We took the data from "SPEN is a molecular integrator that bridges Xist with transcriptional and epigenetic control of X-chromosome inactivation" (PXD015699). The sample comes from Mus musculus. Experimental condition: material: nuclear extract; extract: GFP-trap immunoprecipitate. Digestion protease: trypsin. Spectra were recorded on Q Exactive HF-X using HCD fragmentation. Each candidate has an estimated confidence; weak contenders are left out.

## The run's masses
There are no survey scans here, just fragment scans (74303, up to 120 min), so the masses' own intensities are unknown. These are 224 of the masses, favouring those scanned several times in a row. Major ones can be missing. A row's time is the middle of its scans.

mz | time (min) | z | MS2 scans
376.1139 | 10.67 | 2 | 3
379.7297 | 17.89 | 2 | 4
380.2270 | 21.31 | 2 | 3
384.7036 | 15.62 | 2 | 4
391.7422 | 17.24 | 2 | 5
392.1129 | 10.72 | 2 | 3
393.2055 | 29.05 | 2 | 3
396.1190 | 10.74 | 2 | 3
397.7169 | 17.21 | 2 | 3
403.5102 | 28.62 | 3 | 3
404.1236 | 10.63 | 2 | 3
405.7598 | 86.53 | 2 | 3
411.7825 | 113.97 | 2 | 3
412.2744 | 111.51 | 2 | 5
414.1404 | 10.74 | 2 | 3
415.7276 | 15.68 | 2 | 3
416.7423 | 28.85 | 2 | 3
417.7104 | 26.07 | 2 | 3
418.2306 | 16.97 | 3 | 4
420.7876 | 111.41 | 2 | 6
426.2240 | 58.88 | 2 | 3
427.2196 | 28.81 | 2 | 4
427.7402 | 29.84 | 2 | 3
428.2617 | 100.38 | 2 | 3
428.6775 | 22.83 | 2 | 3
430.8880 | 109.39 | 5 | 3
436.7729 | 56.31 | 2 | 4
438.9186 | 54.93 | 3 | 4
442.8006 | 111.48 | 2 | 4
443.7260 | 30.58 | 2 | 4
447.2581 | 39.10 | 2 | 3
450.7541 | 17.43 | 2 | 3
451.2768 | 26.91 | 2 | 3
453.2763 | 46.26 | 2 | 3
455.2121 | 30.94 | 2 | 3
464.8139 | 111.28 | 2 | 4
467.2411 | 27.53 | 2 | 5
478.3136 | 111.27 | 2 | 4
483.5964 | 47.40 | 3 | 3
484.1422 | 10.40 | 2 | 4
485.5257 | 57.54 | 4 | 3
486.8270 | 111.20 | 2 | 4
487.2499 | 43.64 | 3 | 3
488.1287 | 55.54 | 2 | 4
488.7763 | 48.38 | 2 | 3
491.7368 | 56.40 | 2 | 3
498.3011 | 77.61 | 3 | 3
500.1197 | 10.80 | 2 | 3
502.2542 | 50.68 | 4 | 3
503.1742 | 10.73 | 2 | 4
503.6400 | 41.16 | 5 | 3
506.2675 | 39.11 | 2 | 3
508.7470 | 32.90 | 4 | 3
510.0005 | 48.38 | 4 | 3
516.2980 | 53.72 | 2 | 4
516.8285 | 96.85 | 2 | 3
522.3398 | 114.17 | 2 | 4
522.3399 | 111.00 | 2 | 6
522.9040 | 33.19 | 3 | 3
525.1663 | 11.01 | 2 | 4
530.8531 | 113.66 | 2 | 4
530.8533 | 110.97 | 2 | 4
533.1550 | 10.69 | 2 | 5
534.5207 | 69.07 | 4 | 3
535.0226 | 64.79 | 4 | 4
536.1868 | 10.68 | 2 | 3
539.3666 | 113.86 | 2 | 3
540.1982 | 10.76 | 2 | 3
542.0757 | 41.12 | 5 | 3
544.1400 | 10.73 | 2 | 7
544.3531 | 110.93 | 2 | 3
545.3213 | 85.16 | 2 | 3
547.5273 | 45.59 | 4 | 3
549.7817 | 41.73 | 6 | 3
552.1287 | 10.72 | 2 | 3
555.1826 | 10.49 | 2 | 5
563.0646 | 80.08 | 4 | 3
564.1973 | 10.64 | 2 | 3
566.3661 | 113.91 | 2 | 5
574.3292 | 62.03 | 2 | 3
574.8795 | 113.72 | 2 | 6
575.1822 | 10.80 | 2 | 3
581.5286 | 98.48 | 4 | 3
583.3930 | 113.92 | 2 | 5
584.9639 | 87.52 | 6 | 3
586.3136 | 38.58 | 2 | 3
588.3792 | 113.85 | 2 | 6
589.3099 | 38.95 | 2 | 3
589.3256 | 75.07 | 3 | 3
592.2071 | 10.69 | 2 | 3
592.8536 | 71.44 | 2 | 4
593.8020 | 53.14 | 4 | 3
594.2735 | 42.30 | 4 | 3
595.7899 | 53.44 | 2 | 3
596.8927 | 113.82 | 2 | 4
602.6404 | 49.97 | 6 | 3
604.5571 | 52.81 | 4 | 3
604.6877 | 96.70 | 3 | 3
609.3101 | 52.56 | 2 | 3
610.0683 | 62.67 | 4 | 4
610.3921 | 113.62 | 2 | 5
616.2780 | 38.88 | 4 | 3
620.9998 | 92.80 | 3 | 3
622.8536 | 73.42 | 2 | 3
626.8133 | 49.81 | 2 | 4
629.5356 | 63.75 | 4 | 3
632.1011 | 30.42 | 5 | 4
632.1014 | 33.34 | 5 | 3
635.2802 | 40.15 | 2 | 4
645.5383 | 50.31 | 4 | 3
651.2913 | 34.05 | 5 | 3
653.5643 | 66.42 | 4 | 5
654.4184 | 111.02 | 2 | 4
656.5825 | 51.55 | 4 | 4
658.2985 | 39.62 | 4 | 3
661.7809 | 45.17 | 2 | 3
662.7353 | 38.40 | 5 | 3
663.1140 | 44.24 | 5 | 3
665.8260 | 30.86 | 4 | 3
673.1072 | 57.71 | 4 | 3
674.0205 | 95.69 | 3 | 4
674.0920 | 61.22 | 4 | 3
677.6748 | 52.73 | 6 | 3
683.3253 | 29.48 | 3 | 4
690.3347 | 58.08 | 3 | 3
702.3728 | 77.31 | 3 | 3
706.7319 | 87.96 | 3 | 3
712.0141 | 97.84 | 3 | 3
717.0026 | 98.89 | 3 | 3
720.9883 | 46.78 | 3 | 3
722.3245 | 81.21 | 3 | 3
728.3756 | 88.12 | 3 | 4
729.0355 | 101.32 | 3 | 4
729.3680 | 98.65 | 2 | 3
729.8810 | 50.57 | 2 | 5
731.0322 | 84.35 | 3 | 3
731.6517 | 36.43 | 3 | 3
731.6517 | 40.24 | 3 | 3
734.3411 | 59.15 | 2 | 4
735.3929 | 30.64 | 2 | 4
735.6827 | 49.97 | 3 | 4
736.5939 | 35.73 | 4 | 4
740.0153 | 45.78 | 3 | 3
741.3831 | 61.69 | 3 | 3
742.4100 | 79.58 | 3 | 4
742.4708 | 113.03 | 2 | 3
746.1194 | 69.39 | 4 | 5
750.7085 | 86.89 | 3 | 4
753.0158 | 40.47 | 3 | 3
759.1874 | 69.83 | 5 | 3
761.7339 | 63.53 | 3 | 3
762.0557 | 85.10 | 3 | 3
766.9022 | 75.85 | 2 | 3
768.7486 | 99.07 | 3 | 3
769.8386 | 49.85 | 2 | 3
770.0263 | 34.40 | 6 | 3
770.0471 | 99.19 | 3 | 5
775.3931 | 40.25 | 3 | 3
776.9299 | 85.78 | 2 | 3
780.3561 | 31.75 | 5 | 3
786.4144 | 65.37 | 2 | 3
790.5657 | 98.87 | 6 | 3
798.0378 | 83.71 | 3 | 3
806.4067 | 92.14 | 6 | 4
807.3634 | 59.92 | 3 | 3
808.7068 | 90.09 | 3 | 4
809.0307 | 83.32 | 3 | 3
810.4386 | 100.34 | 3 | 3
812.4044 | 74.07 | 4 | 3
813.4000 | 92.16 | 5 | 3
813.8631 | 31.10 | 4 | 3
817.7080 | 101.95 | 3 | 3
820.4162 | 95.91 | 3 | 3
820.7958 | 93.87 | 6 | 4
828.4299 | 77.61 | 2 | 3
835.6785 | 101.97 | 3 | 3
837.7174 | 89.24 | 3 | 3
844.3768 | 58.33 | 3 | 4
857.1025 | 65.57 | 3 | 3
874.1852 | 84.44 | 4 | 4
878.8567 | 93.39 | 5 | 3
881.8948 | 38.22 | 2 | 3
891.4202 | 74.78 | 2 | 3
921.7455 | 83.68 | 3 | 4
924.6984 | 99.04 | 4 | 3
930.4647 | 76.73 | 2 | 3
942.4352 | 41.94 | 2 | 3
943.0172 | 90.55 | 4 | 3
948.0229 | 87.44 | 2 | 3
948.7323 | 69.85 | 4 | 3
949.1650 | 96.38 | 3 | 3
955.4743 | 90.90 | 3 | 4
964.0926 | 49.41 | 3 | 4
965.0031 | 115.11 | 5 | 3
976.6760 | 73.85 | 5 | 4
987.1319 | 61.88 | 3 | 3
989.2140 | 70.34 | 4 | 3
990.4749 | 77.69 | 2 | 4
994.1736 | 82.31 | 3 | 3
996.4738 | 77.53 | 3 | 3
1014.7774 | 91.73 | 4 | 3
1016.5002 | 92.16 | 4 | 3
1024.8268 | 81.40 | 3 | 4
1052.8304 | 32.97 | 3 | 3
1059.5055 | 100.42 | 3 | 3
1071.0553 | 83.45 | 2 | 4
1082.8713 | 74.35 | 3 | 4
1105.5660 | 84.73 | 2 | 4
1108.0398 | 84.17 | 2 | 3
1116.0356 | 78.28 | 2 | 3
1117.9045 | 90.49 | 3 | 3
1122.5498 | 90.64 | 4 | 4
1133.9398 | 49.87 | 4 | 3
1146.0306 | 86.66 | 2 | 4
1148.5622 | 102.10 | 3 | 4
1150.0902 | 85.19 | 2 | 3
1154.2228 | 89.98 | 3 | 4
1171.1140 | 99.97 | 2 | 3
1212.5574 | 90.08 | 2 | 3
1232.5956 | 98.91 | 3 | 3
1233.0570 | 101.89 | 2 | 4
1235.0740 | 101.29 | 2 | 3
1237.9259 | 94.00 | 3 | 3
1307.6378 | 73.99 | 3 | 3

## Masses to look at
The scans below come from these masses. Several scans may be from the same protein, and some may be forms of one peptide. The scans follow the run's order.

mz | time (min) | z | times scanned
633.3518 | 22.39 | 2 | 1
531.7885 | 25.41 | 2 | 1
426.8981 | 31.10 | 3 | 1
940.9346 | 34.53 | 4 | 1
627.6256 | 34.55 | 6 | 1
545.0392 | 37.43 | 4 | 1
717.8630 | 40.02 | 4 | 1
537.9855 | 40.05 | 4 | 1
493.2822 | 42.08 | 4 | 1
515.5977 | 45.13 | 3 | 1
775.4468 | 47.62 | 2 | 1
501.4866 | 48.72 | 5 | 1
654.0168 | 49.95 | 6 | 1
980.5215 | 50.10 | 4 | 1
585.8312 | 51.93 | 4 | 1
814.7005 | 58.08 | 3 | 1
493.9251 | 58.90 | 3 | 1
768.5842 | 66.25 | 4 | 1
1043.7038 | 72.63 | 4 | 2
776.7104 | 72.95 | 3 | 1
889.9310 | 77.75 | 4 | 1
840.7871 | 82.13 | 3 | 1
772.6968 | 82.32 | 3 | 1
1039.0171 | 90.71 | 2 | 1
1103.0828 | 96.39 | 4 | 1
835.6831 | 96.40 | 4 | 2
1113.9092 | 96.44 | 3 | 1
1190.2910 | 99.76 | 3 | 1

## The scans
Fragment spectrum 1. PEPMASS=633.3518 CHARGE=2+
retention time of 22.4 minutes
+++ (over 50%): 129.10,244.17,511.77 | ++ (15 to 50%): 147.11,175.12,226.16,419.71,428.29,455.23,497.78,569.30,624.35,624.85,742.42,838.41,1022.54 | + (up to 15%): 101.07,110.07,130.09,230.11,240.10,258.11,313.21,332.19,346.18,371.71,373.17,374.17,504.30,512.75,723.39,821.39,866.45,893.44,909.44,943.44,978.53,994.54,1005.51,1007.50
Annotated peaks: y1 at 147.11 | y2 at 244.17 | y4 at 428.29 | b2 at 313.21 | b6 at 723.39 | b7 at 838.41 | b7^2+ at 419.71 | b8^2+ at 455.23 | b9 at 1022.54 | b9^2+ at 511.77 | y1-18 at 129.10 | y1-17 at 130.09 | y2-18 at 226.16 | b7-17 at 821.39 | b9-17 at 1005.51 | a9 at 994.54 | prec-18^2+ at 624.35 | prec-17^2+ at 624.85
Assignment: RRSPPEDAIPK
Confidence: secure, 99%
Protein: Regulator of chromosome condensation (Rcc1, Q8VE37)

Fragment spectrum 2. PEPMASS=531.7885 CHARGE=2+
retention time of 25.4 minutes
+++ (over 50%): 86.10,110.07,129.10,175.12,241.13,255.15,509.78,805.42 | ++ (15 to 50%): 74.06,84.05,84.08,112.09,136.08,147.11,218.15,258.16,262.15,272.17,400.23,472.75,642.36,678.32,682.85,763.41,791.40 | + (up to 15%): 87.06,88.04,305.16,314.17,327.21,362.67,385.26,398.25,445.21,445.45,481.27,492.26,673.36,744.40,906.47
Annotated peaks: y1 at 175.12 | y2 at 272.17 | y3 at 385.26 | y5 at 642.36 | y6 at 805.42 | y7^2+ at 481.27 | b2 at 258.16 | b5 at 678.32 | b6 at 791.40 | y2-17 at 255.15 | y7-17^2+ at 472.75 | b2-17 at 241.13 | a1 at 74.06 | a6 at 763.41 | immonium E-18 at 84.05 | immonium L/I at 86.10 | immonium R-17 at 112.09 | immonium Y at 136.08
Assignment: TRYEQLPR
Confidence: secure, 99%
Protein: Tight junction protein 1 (Tjp1, P39447)

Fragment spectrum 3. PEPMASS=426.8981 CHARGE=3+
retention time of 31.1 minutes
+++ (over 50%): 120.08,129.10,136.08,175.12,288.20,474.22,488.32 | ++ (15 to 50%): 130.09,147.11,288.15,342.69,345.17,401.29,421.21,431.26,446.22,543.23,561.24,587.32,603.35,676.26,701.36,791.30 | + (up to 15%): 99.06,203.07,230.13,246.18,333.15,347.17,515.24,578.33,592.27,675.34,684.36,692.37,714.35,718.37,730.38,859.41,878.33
Annotated peaks: y1 at 147.11 | y2 at 246.18 | y4 at 431.26 | y5 at 578.33 | y6 at 692.37 | b4 at 474.22 | b5 at 587.32 | b6 at 701.36 | y1-18 at 129.10 | y1-17 at 130.09 | y6-17 at 675.34 | int(FGQ) at 333.15 | immonium F at 120.08
Assignment: TRSEINFGQVK
Confidence: secure, 99%
Protein: Mitogen-activated protein kinase kinase kinase kinase 3 (Map4k3, Q99JP0)

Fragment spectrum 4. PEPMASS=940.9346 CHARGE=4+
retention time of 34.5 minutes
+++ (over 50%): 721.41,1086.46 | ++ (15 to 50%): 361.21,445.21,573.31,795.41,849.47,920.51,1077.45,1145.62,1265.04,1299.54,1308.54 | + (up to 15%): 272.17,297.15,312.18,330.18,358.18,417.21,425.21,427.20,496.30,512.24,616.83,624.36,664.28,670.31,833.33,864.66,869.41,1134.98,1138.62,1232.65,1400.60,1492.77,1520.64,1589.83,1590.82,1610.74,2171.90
Annotated peaks: y2 at 312.18 | y4 at 496.30 | y5 at 624.36 | y6 at 721.41 | y6^2+ at 361.21 | y7 at 849.47 | y8 at 920.51 | y10 at 1145.62 | y10^2+ at 573.31 | y11 at 1232.65 | y11^2+ at 616.83 | y13 at 1492.77 | y14 at 1589.83 | y14^2+ at 795.41 | b19 at 2171.90 | b19^2+ at 1086.46 | b20^2+ at 1134.98 | b22^2+ at 1265.04 | b23^2+ at 1308.54 | b19-18^2+ at 1077.45 | int(PQA) at 297.15 | int(YPP) at 358.18 | int(PPYS) at 445.21
Assignment: SSEPVREDSSGMHHENQTYPPYSPQAQPQAIHR
Confidence: probable, 90%
Protein: Tight junction protein 1 (Tjp1, P39447)

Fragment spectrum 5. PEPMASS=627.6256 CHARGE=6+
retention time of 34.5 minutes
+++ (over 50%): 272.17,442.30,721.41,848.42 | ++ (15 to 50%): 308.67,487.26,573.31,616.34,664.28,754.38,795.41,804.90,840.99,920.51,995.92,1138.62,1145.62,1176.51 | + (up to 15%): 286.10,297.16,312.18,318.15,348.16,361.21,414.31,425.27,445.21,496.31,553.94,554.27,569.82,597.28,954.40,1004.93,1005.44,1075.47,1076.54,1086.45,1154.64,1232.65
Same neutral mass as scan 4, in a different charge state and at about the same time. Shared peaks include that scan's y2, y6, y6^2+, y8, y10, y10^2+, y11 and y14^2+.
Annotated peaks: y2 at 312.18 | y6 at 721.41 | y6^2+ at 361.21 | y8 at 920.51 | y10 at 1145.62 | y10^2+ at 573.31 | y11 at 1232.65 | y14^2+ at 795.41 | b17^2+ at 954.40 | b18^2+ at 1004.93 | b19^2+ at 1086.45 | b3-18 at 286.10 | b18-18^2+ at 995.92 | int(PQA) at 297.16 | int(PYS) at 348.16 | int(PPYS) at 445.21
Assignment: SSEPVREDSSGMHHENQTYPPYSPQAQPQAIHR
Confidence: probable, 90%
Protein: Tight junction protein 1 (Tjp1, P39447)

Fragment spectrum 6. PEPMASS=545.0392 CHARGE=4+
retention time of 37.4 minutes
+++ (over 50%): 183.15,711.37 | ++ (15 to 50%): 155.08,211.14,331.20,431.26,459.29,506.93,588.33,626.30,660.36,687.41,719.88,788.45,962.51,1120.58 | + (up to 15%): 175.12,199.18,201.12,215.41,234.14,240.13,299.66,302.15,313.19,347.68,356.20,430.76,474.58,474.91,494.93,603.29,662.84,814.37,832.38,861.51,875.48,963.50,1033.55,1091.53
Annotated peaks: y2 at 234.14 | y6 at 660.36 | y7 at 788.45 | y13^2+ at 719.88 | b5 at 626.30 | y12-17^2+ at 662.84 | y13-17^2+ at 711.37 | b17-18^2+ at 963.50
Assignment: FNHNLLPSETVHKPELSSK
Confidence: probable, 90%
Protein: Tight junction protein 1 (Tjp1, P39447)
Likely interfering peptide: LPPGFSASSTVEKPSK/3 at m/z 544.63, with b2 at 211.14 | y3 at 331.20 | y4 at 459.29 | y5 at 588.33 | y6 at 687.41 | y8 at 875.48 | y9 at 962.51 | y10 at 1033.55 | y11 at 1120.58

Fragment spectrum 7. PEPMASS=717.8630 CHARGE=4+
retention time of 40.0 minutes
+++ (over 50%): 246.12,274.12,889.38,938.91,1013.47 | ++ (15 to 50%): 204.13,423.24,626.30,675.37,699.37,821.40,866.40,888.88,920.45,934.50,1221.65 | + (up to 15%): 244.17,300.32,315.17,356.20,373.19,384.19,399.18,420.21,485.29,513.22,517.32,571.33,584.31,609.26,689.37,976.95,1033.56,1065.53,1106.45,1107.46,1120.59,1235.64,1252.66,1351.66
Compared with scan 6, the neutral mass is about 691.30 Da heavier. Recurring here: that scan's b5. Shifted by that mass, divided by the ion's charge: that scan's y6 to 1351.66 (y12 here), y13^2+ to 1065.53 (y19^2+ here).
Annotated peaks: y2 at 244.17 | y5 at 609.26 | y12 at 1351.66 | y19^2+ at 1065.53 | y22^2+ at 1235.64 | b3 at 399.18 | b4 at 513.22 | b5 at 626.30
Assignment: FNHNLLPSETVHKPELSSKTPTS(ph)PK
Confidence: favoured, 75%
Next best: FNHNLLPSETVHKPELSSKTPT(ph)SPK, outside chance, 5%
Protein: Tight junction protein 1 (Tjp1, P39447), if the peptide is right

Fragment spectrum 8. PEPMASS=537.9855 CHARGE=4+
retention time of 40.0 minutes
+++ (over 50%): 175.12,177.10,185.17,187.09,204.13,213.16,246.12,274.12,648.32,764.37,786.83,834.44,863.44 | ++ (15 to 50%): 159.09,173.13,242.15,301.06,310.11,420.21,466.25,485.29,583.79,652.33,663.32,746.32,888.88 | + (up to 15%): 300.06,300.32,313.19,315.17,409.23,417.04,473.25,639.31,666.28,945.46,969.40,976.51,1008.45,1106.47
Annotated peaks: y2 at 204.13 | y4 at 420.21 | y6 at 666.28 | y9 at 969.40 | y10 at 1106.47 | y15^2+ at 786.83 | y17^2+ at 888.88 | b2 at 274.12 | y3-18 at 315.17 | a2 at 246.12 | immonium W at 159.09
Assignment: SWVGFSGGQHHTVCMDSEGK
Confidence: probable, 90%
Protein: Regulator of chromosome condensation (Rcc1, Q8VE37)

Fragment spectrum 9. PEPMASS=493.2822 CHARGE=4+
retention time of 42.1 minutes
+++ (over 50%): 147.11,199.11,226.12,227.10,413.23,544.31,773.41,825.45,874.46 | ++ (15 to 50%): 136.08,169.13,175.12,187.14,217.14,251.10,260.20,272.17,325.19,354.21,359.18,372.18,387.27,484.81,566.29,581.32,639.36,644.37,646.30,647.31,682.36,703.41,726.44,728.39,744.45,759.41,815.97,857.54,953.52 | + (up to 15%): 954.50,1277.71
Annotated peaks: y1 at 175.12 | y3 at 387.27 | y6 at 728.39 | y7 at 825.45 | y7^2+ at 413.23 | y11 at 1277.71 | y11^2+ at 639.36 | y12^2+ at 703.41 | y14^2+ at 815.97 | y14^3+ at 544.31 | b7-17 at 773.41 | int(PQV) at 325.19 | int(PQK) at 354.21
Assignment: LPEPQKPQVKPPEDIVR
Confidence: probable, 90%
Protein: Tight junction protein 1 (Tjp1, P39447)

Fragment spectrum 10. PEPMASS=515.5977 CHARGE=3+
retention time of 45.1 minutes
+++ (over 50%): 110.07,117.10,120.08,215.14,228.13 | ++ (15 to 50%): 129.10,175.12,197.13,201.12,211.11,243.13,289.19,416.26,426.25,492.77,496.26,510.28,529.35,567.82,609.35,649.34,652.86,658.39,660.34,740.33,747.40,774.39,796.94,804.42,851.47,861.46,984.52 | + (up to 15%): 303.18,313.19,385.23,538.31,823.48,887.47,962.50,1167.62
Annotated peaks: y1 at 175.12 | y2 at 303.18 | y3 at 416.26 | y4 at 529.35 | y5 at 658.39 | b4 at 496.26 | b6 at 740.33 | immonium F at 120.08
Assignment: RNPQEDFELIQR
Confidence: secure, 99%
Protein: Mitogen-activated protein kinase kinase kinase kinase 3 (Map4k3, Q99JP0)
Likely interfering peptide: VQLEVGRPQAPLNSFHAAK/4 at m/z 516.29, with b2 at 228.13 | y3 at 289.19 | y4 at 426.25 | y6 at 660.34 | y7 at 774.39 | y9 at 984.52

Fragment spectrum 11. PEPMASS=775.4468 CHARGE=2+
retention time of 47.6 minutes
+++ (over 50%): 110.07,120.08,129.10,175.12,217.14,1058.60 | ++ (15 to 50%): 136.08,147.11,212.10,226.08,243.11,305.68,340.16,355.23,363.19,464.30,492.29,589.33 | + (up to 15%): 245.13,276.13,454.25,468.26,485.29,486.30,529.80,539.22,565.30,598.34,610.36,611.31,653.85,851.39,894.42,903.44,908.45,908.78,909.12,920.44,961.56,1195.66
Annotated peaks: y1 at 175.12 | y4 at 486.30 | y8 at 961.56 | y9 at 1058.60 | y9^2+ at 529.80 | y10 at 1195.66 | y10^2+ at 598.34 | b3 at 355.23 | b4 at 492.29 | y10-18^2+ at 589.33 | y11-17^2+ at 653.85 | a4 at 464.30 | immonium H at 110.07 | immonium F at 120.08
Assignment: LLQHPFVTQPLTR
Confidence: probable, 90%
Protein: Mitogen-activated protein kinase kinase kinase kinase 3 (Map4k3, Q99JP0)

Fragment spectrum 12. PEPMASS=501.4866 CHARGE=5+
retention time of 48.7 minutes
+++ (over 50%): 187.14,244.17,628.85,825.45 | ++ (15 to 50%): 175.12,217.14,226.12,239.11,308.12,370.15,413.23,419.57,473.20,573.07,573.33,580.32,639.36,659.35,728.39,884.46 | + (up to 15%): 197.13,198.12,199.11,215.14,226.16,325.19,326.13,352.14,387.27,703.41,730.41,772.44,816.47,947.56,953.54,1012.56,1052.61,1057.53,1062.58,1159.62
Against scan 9, this peptide measures about 533.30 Da heavier. Shared peaks include that scan's y1, y3, y6, y7, y7^2+, y11^2+ and y12^2+.
Annotated peaks: y1 at 175.12 | y3 at 387.27 | y6 at 728.39 | y7 at 825.45 | y7^2+ at 413.23 | y8 at 953.54 | y9 at 1052.61 | y11^2+ at 639.36 | y12^2+ at 703.41 | b2 at 215.14 | b2-18 at 197.13 | a2 at 187.14 | int(PQV) at 325.19
Assignment: TLYRLPEPQKPQVKPPEDIVR
Confidence: probable, 90%
Protein: Tight junction protein 1 (Tjp1, P39447)

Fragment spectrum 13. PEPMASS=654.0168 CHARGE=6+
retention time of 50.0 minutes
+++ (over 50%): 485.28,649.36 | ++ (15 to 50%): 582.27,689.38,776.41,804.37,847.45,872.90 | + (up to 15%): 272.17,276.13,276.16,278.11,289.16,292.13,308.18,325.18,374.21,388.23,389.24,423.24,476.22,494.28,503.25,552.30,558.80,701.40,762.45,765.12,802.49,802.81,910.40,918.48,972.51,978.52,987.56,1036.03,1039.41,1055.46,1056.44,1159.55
Annotated peaks: y3 at 389.24 | y4 at 552.30 | y5 at 649.36 | y5^2+ at 325.18 | y6 at 762.45 | y8 at 987.56 | y8^2+ at 494.28 | y9^2+ at 558.80 | y8-18^2+ at 485.28 | b4-17 at 476.22 | b7-17^2+ at 423.24 | int(LPY) at 374.21 | int(PYIE) at 503.25
Assignment: QNHILKQPALGHPGQRPDKEPNLAYEPQLPYIEK
Confidence: uncertain, 60%
Protein: Tight junction protein 1 (Tjp1, P39447), if the peptide is right

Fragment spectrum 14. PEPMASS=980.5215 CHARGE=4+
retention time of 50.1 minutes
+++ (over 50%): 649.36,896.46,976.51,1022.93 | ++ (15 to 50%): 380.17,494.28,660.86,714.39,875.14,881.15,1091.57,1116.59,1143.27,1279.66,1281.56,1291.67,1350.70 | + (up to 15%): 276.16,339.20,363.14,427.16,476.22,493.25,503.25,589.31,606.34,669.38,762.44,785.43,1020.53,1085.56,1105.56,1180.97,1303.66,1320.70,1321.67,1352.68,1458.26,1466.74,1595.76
Annotated peaks: y2 at 276.16 | y5 at 649.36 | y6 at 762.44 | y8^2+ at 494.28 | y9 at 1116.59 | y10 at 1279.66 | y11 at 1350.70 | y22^2+ at 1291.67 | b3 at 380.17 | b4 at 493.25 | b5 at 606.34 | b12^2+ at 669.38 | b24^2+ at 1320.70 | b26^2+ at 1466.74 | b3-17 at 363.14 | b4-17 at 476.22 | b5-17 at 589.31 | b12-17^2+ at 660.86 | b26-17^2+ at 1458.26 | int(PQL) at 339.20 | int(PYIE) at 503.25
Assignment: QNHILKQPALGHPGQRPDKEPNLAYEPQLPYIEK
Confidence: probable, 90%
Protein: Tight junction protein 1 (Tjp1, P39447)

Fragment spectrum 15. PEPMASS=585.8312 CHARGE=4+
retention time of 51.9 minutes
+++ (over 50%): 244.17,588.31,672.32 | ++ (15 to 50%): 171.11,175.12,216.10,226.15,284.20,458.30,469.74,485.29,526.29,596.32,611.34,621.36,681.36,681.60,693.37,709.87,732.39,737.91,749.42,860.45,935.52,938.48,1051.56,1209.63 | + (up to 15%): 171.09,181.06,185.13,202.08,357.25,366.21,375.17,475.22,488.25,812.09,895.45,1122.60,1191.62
Annotated peaks: y2 at 244.17 | y3 at 357.25 | y4 at 458.30 | y5 at 621.36 | y6 at 749.42 | y8 at 935.52 | b2 at 171.11 | b3 at 284.20 | b11^2+ at 611.34 | y2-18 at 226.15 | y6-17 at 732.39 | y6-18^2+ at 366.21 | b14-18^2+ at 737.91
Assignment: GIIPNKNRAEQLASVQYTLPK
Confidence: probable, 90%
Protein: Tight junction protein 1 (Tjp1, P39447)

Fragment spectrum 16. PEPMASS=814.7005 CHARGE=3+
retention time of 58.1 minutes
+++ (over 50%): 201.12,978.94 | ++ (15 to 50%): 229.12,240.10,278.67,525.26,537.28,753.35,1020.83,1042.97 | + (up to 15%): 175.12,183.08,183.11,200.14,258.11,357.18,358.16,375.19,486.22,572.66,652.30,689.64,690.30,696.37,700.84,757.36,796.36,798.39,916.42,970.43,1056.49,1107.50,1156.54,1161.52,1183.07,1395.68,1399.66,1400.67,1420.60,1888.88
Annotated peaks: y1 at 175.12 | y4 at 537.28 | y5 at 652.30 | y6 at 753.35 | y7 at 916.42 | y10 at 1161.52 | y16^2+ at 978.94 | y17^2+ at 1042.97 | y18^2+ at 1107.50 | b2 at 229.12 | b3 at 358.16 | b4 at 486.22 | y13-18^2+ at 796.36 | y16-17^2+ at 970.43 | a2 at 201.12 | int(EQ-18) at 240.10 | int(EQ) at 258.11
Assignment: DLEQPSYRYEASSYTDQFSR
Confidence: probable, 90%
Protein: a variant or close relative of Tight junction protein 1 (Tjp1, P39447)

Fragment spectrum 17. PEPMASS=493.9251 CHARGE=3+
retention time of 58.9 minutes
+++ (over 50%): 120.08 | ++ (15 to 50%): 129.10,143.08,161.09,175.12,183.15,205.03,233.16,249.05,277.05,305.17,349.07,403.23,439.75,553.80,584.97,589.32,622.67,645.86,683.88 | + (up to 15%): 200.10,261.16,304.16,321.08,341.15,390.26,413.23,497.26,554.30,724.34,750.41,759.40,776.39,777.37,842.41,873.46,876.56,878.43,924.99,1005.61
Annotated peaks: y4 at 403.23 | y5 at 589.32 | y8 at 878.43 | b2 at 143.08 | y1-18 at 129.10 | b9-18 at 873.46 | immonium F at 120.08
Assignment: AAAQFLTSTWGAQK
Confidence: probable, 90%
Protein: U3 small nucleolar RNA-associated protein NOL7 (Nol7, Q9D7Z3)

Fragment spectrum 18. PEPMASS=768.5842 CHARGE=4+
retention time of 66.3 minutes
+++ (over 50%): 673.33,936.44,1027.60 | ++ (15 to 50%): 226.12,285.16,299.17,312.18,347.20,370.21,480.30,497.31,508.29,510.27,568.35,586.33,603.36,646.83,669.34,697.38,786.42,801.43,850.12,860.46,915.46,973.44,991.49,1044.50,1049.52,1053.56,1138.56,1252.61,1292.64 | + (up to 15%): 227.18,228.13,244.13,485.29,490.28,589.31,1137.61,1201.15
Annotated peaks: y3 at 347.20 | y4 at 510.27 | y5 at 673.33 | y6 at 786.42 | y7 at 915.46 | y8 at 1044.50 | b8 at 973.44
Assignment: ETEPHHELPDSDGFFDSSEEIYYTAR
Confidence: probable, 90%
Protein: Mitogen-activated protein kinase kinase kinase kinase 3 (Map4k3, Q99JP0)
Likely interfering peptide: NGLNFMYEAPPGVK/2 at m/z 768.88, with b3 at 285.16 | y5 at 497.31 | y6 at 568.35 | y7 at 697.38 | y9 at 991.49 | y10 at 1138.56 | y11 at 1252.61

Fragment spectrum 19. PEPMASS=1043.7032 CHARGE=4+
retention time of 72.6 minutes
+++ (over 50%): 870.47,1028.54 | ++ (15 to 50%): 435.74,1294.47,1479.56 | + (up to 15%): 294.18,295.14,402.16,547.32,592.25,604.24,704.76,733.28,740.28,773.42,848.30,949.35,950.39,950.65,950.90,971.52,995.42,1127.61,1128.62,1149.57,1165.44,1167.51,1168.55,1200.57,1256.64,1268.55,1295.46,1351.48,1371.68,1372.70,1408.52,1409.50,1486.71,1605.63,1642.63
Annotated peaks: y5 at 547.32 | y7 at 773.42 | y8 at 870.47 | y8^2+ at 435.74 | y9 at 971.52 | y10 at 1028.54 | y11 at 1127.61 | y12 at 1256.64 | y13 at 1371.68 | b5 at 604.24 | b6 at 733.28 | b7 at 848.30 | b8 at 949.35 | b10 at 1165.44 | b11 at 1294.47 | b13 at 1408.52 | b13^2+ at 704.76 | b14 at 1479.56 | b14^2+ at 740.28 | b15 at 1642.63
Assignment: HTSDYEDTDTEGGAYTDQELDETLNDEVGTPPESAITR
Confidence: probable, 90%
Protein: Tight junction protein 1 (Tjp1, P39447)

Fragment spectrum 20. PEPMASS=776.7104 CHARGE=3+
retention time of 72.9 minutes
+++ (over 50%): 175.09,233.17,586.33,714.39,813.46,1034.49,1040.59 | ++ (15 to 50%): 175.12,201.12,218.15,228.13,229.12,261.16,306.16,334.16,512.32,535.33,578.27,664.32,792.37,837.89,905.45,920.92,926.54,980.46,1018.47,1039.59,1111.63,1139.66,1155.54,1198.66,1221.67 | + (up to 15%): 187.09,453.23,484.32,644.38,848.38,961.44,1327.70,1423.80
Annotated peaks: y1 at 175.12 | y17^2+ at 920.92 | b2 at 201.12 | b9 at 905.45 | b9^2+ at 453.23
Assignment: SLLSSSSRSTSSTWAESGADRR
Confidence: uncertain, 55%
Protein: Uncharacterized protein (Q8BGH1), if the peptide is right

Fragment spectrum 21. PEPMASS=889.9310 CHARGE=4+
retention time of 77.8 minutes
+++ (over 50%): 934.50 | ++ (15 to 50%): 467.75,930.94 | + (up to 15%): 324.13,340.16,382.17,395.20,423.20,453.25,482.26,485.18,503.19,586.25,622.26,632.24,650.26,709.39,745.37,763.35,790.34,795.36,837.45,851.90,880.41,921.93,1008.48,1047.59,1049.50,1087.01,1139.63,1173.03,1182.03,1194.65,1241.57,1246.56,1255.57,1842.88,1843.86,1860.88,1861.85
Annotated peaks: y4 at 482.26 | y6 at 709.39 | y7 at 837.45 | y8 at 934.50 | y8^2+ at 467.75 | y9 at 1047.59 | y10 at 1194.65 | b3 at 324.13 | b4 at 423.20 | b5 at 586.25 | b7 at 790.34 | b14^2+ at 795.36 | b15^2+ at 851.90 | b16^2+ at 880.41 | b17 at 1860.88 | b17^2+ at 930.94 | b21^2+ at 1087.01 | b23^2+ at 1182.03 | b24^2+ at 1255.57 | b17-18 at 1842.88 | b17-17 at 1843.86 | b17-18^2+ at 921.93 | b20-18^2+ at 1049.50 | b23-18^2+ at 1173.03 | b24-18^2+ at 1246.56 | a4 at 395.20 | int(PQN) at 340.16 | int(PGTGSC) at 503.19
Assignment: EGHVYGFGLSNYHQLGTPGTGSCFIPQNLTSFK
Confidence: probable, 90%
Protein: Regulator of chromosome condensation (Rcc1, Q8VE37)

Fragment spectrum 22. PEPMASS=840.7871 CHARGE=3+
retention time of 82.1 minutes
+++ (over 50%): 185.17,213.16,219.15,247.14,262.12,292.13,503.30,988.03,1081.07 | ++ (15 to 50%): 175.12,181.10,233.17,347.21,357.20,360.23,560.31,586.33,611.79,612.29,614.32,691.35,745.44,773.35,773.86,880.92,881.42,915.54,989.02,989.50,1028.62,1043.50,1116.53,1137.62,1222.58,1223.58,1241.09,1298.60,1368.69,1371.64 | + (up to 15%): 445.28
Annotated peaks: y4 at 503.30 | y6 at 745.44 | y8 at 915.54 | y9 at 1028.62 | y18^2+ at 988.03 | y19^2+ at 1081.07 | y20^2+ at 1137.62 | b2 at 247.14 | b3 at 360.23 | a2 at 219.15 | int(VI-28) at 185.17 | int(VI) at 213.16 | int(GSF) at 292.13 | int(PMK) at 357.20
Assignment: VFLWGSFRDNNGVIGLLEPMKK
Confidence: probable, 90%
Protein: Regulator of chromosome condensation (Rcc1, Q8VE37)

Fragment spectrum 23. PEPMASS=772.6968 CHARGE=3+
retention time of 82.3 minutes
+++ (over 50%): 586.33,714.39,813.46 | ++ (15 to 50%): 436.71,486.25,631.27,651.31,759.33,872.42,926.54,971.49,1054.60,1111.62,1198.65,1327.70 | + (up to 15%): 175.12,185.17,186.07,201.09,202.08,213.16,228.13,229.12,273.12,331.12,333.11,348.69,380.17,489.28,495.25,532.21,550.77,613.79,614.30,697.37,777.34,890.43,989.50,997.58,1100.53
Annotated peaks: y1 at 175.12 | y10 at 1100.53 | y10^2+ at 550.77 | b7 at 759.33 | b9 at 971.49
Assignment: (pyro)-QSPNSYVVIMNGSCVEVDVHR
Confidence: uncertain, 60%
Protein: Acetyl-CoA carboxylase 1 (Acaca, Q5SWU9), if the peptide is right

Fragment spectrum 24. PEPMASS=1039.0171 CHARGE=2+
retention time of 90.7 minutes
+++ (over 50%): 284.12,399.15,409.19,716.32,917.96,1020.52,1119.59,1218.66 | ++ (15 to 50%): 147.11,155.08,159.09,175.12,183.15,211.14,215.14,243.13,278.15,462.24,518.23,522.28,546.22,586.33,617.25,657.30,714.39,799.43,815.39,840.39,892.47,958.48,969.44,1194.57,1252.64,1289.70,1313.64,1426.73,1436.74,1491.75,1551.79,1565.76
Annotated peaks: y1 at 147.11 | y2 at 278.15 | y3 at 409.19 | y4 at 522.28 | y8 at 1020.52 | y9 at 1119.59 | y10 at 1218.66 | y11 at 1289.70 | y13 at 1551.79 | y16^2+ at 917.96 | b2 at 243.13 | b12 at 1313.64 | a2 at 215.14 | int(PG) at 155.08 | int(EPG) at 284.12 | int(PGED) at 399.15 | int(PGEDF) at 546.22 | int(PGEDFA) at 617.25
Assignment: LEPGEDFAVVQQEIIMMK
Confidence: secure, 99%
Protein: Mitogen-activated protein kinase kinase kinase kinase 3 (Map4k3, Q99JP0)

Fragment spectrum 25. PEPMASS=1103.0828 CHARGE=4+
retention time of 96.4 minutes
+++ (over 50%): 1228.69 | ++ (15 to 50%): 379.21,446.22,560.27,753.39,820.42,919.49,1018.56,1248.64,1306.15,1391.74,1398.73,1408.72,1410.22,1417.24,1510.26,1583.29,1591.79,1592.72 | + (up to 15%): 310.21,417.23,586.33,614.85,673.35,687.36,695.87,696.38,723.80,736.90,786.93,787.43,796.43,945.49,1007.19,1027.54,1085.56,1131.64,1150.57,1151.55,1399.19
Annotated peaks: y4 at 446.22 | y5 at 560.27 | y6 at 673.35 | y7 at 820.42 | y8 at 919.49 | y9 at 1018.56 | y10 at 1131.64 | y11 at 1228.69 | y11^2+ at 614.85 | y12 at 1391.74 | y12^2+ at 696.38 | y24^2+ at 1410.22 | y26^2+ at 1510.26 | y26^3+ at 1007.19 | b12^2+ at 695.87 | b12-17^2+ at 687.36 | b13-17^2+ at 736.90 | b14-18^2+ at 786.93 | int(PIV) at 310.21 | b14-18^2+ iso1 at 787.43
Assignment: QIIDQDKHALLDVTPNAVDRLNYAQWYPIVVFLNPDSK
Confidence: probable, 90%
Protein: Tight junction protein 1 (Tjp1, P39447)

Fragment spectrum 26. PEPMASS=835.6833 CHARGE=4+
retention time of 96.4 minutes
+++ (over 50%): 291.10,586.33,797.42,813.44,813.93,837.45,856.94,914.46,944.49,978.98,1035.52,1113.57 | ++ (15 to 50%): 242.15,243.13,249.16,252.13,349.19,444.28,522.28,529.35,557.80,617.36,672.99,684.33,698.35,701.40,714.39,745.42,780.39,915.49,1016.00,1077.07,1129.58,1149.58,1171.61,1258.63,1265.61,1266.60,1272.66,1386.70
Annotated peaks: y4 at 529.35 | y6 at 701.40 | y10 at 1129.58 | y11 at 1258.63 | y12 at 1386.70 | y15^2+ at 813.44 | y16^2+ at 856.94 | y17^2+ at 914.46 | y18^2+ at 978.98 | y19^2+ at 1035.52 | y21^2+ at 1113.57 | b3 at 242.15 | b8 at 684.33 | b9 at 797.42 | b10 at 944.49 | b13 at 1171.61 | b9-17 at 780.39 | int(LE) at 243.13
Assignment: LAGGNDVGIFVAGVLEDSPAAKEGLEEGDQILR
Confidence: secure, 99%
Protein: Tight junction protein 1 (Tjp1, P39447)

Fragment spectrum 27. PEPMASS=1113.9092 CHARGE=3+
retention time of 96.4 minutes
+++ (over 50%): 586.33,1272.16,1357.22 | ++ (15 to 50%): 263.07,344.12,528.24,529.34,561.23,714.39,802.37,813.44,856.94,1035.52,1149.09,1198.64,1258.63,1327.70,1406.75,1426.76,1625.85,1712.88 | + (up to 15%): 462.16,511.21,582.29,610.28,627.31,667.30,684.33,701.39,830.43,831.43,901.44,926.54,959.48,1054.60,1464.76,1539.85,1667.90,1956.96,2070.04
Same neutral mass as scan 26, at another charge and at about the same time. Shared peaks include scan 26's b8, y4, y6, y11, y15^2+, y16^2+ and y19^2+.
Annotated peaks: y4 at 529.34 | y6 at 701.39 | y7 at 830.43 | y8 at 959.48 | y11 at 1258.63 | y15 at 1625.85 | y15^2+ at 813.44 | y16 at 1712.88 | y16^2+ at 856.94 | y18 at 1956.96 | y19 at 2070.04 | y19^2+ at 1035.52 | y22^2+ at 1149.09 | y23^2+ at 1198.64 | y24^2+ at 1272.16 | y26^2+ at 1357.22 | y27^2+ at 1406.75 | b6 at 528.24 | b7 at 627.31 | b8 at 684.33 | b6-17 at 511.21 | b7-17 at 610.28 | b8-17 at 667.30 | int(GGND) at 344.12
Assignment: LAGGNDVGIFVAGVLEDSPAAKEGLEEGDQILR
Confidence: probable, 90%
Protein: Tight junction protein 1 (Tjp1, P39447)

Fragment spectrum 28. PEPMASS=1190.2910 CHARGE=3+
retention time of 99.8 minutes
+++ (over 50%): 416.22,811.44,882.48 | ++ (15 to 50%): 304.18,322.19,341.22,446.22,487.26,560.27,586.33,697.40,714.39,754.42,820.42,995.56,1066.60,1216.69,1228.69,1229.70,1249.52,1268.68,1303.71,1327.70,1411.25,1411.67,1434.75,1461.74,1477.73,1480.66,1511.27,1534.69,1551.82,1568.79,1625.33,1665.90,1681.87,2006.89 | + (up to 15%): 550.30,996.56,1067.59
Relative to scan 25, the neutral mass is about 840.45 Da lighter. Shared peaks include that scan's y4, y5, y7 and y11.
Annotated peaks: y4 at 446.22 | y5 at 560.27 | y7 at 820.42 | y11 at 1228.69 | b3 at 322.19 | b5 at 550.30 | b3-18 at 304.18
Assignment: HALLDVTPNAVDRLNYAQWYPIVVFLNPDSK
Confidence: uncertain, 60%
Protein: Tight junction protein 1 (Tjp1, P39447), if the peptide is right

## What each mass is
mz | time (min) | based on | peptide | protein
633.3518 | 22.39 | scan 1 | RRSPPEDAIPK | Rcc1
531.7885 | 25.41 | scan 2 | TRYEQLPR | Tjp1
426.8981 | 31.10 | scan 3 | TRSEINFGQVK | Map4k3
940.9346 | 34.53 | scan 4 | SSEPVREDSSGMHHENQTYPPYSPQAQPQAIHR | Tjp1
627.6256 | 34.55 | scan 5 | SSEPVREDSSGMHHENQTYPPYSPQAQPQAIHR | Tjp1
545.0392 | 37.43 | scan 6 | FNHNLLPSETVHKPELSSK | Tjp1
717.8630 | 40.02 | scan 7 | FNHNLLPSETVHKPELSSKTPTS(ph)PK (uncertain) | Tjp1, if the peptide is right
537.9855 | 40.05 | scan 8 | SWVGFSGGQHHTVCMDSEGK | Rcc1
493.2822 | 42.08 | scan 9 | LPEPQKPQVKPPEDIVR | Tjp1
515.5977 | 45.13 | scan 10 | RNPQEDFELIQR | Map4k3
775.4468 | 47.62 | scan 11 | LLQHPFVTQPLTR | Map4k3
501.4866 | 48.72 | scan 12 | TLYRLPEPQKPQVKPPEDIVR | Tjp1
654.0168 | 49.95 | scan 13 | QNHILKQPALGHPGQRPDKEPNLAYEPQLPYIEK (uncertain) | Tjp1, if the peptide is right
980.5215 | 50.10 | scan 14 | QNHILKQPALGHPGQRPDKEPNLAYEPQLPYIEK | Tjp1
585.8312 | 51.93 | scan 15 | GIIPNKNRAEQLASVQYTLPK | Tjp1
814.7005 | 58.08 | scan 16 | DLEQPSYRYEASSYTDQFSR | a variant or close relative of Tjp1
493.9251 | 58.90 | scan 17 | AAAQFLTSTWGAQK | Nol7
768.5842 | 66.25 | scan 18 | ETEPHHELPDSDGFFDSSEEIYYTAR | Map4k3
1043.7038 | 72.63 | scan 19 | HTSDYEDTDTEGGAYTDQELDETLNDEVGTPPESAITR | Tjp1
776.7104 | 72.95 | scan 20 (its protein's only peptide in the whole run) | SLLSSSSRSTSSTWAESGADRR (uncertain) | Uncharacterized protein (Q8BGH1), if the peptide is right (rests on one peptide)
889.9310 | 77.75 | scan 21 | EGHVYGFGLSNYHQLGTPGTGSCFIPQNLTSFK | Rcc1
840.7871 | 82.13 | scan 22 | VFLWGSFRDNNGVIGLLEPMKK | Rcc1
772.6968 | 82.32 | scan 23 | (pyro)-QSPNSYVVIMNGSCVEVDVHR (uncertain) | Acaca, if the peptide is right
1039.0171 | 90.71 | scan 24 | LEPGEDFAVVQQEIIMMK | Map4k3
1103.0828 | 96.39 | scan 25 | QIIDQDKHALLDVTPNAVDRLNYAQWYPIVVFLNPDSK | Tjp1
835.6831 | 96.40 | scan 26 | LAGGNDVGIFVAGVLEDSPAAKEGLEEGDQILR | Tjp1
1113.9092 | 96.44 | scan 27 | LAGGNDVGIFVAGVLEDSPAAKEGLEEGDQILR | Tjp1
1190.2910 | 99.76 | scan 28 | HALLDVTPNAVDRLNYAQWYPIVVFLNPDSK (uncertain) | Tjp1, if the peptide is right

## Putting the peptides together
- Scans 1, 8, 21 and 22: 4 peptides of Regulator of chromosome condensation (Rcc1, Q8VE37). These scans cover residues 9-19, 140-161, 258-290 and 295-314 of its 421 residues.
- Scans 2, 4, 5, 6, 9, 12, 14, 15, 16, 19, 25, 26 and 27: 11 peptides of Tight junction protein 1 (Tjp1, P39447) or of its close relatives. Scans 7, 13 and 28 may belong here too.
- Scans 3, 10, 11, 18 and 24: 5 peptides of Mitogen-activated protein kinase kinase kinase kinase 3 (Map4k3, Q99JP0). These scans cover residues 10-21, 49-66, 267-279, 327-337 and 345-370 of its 894 residues.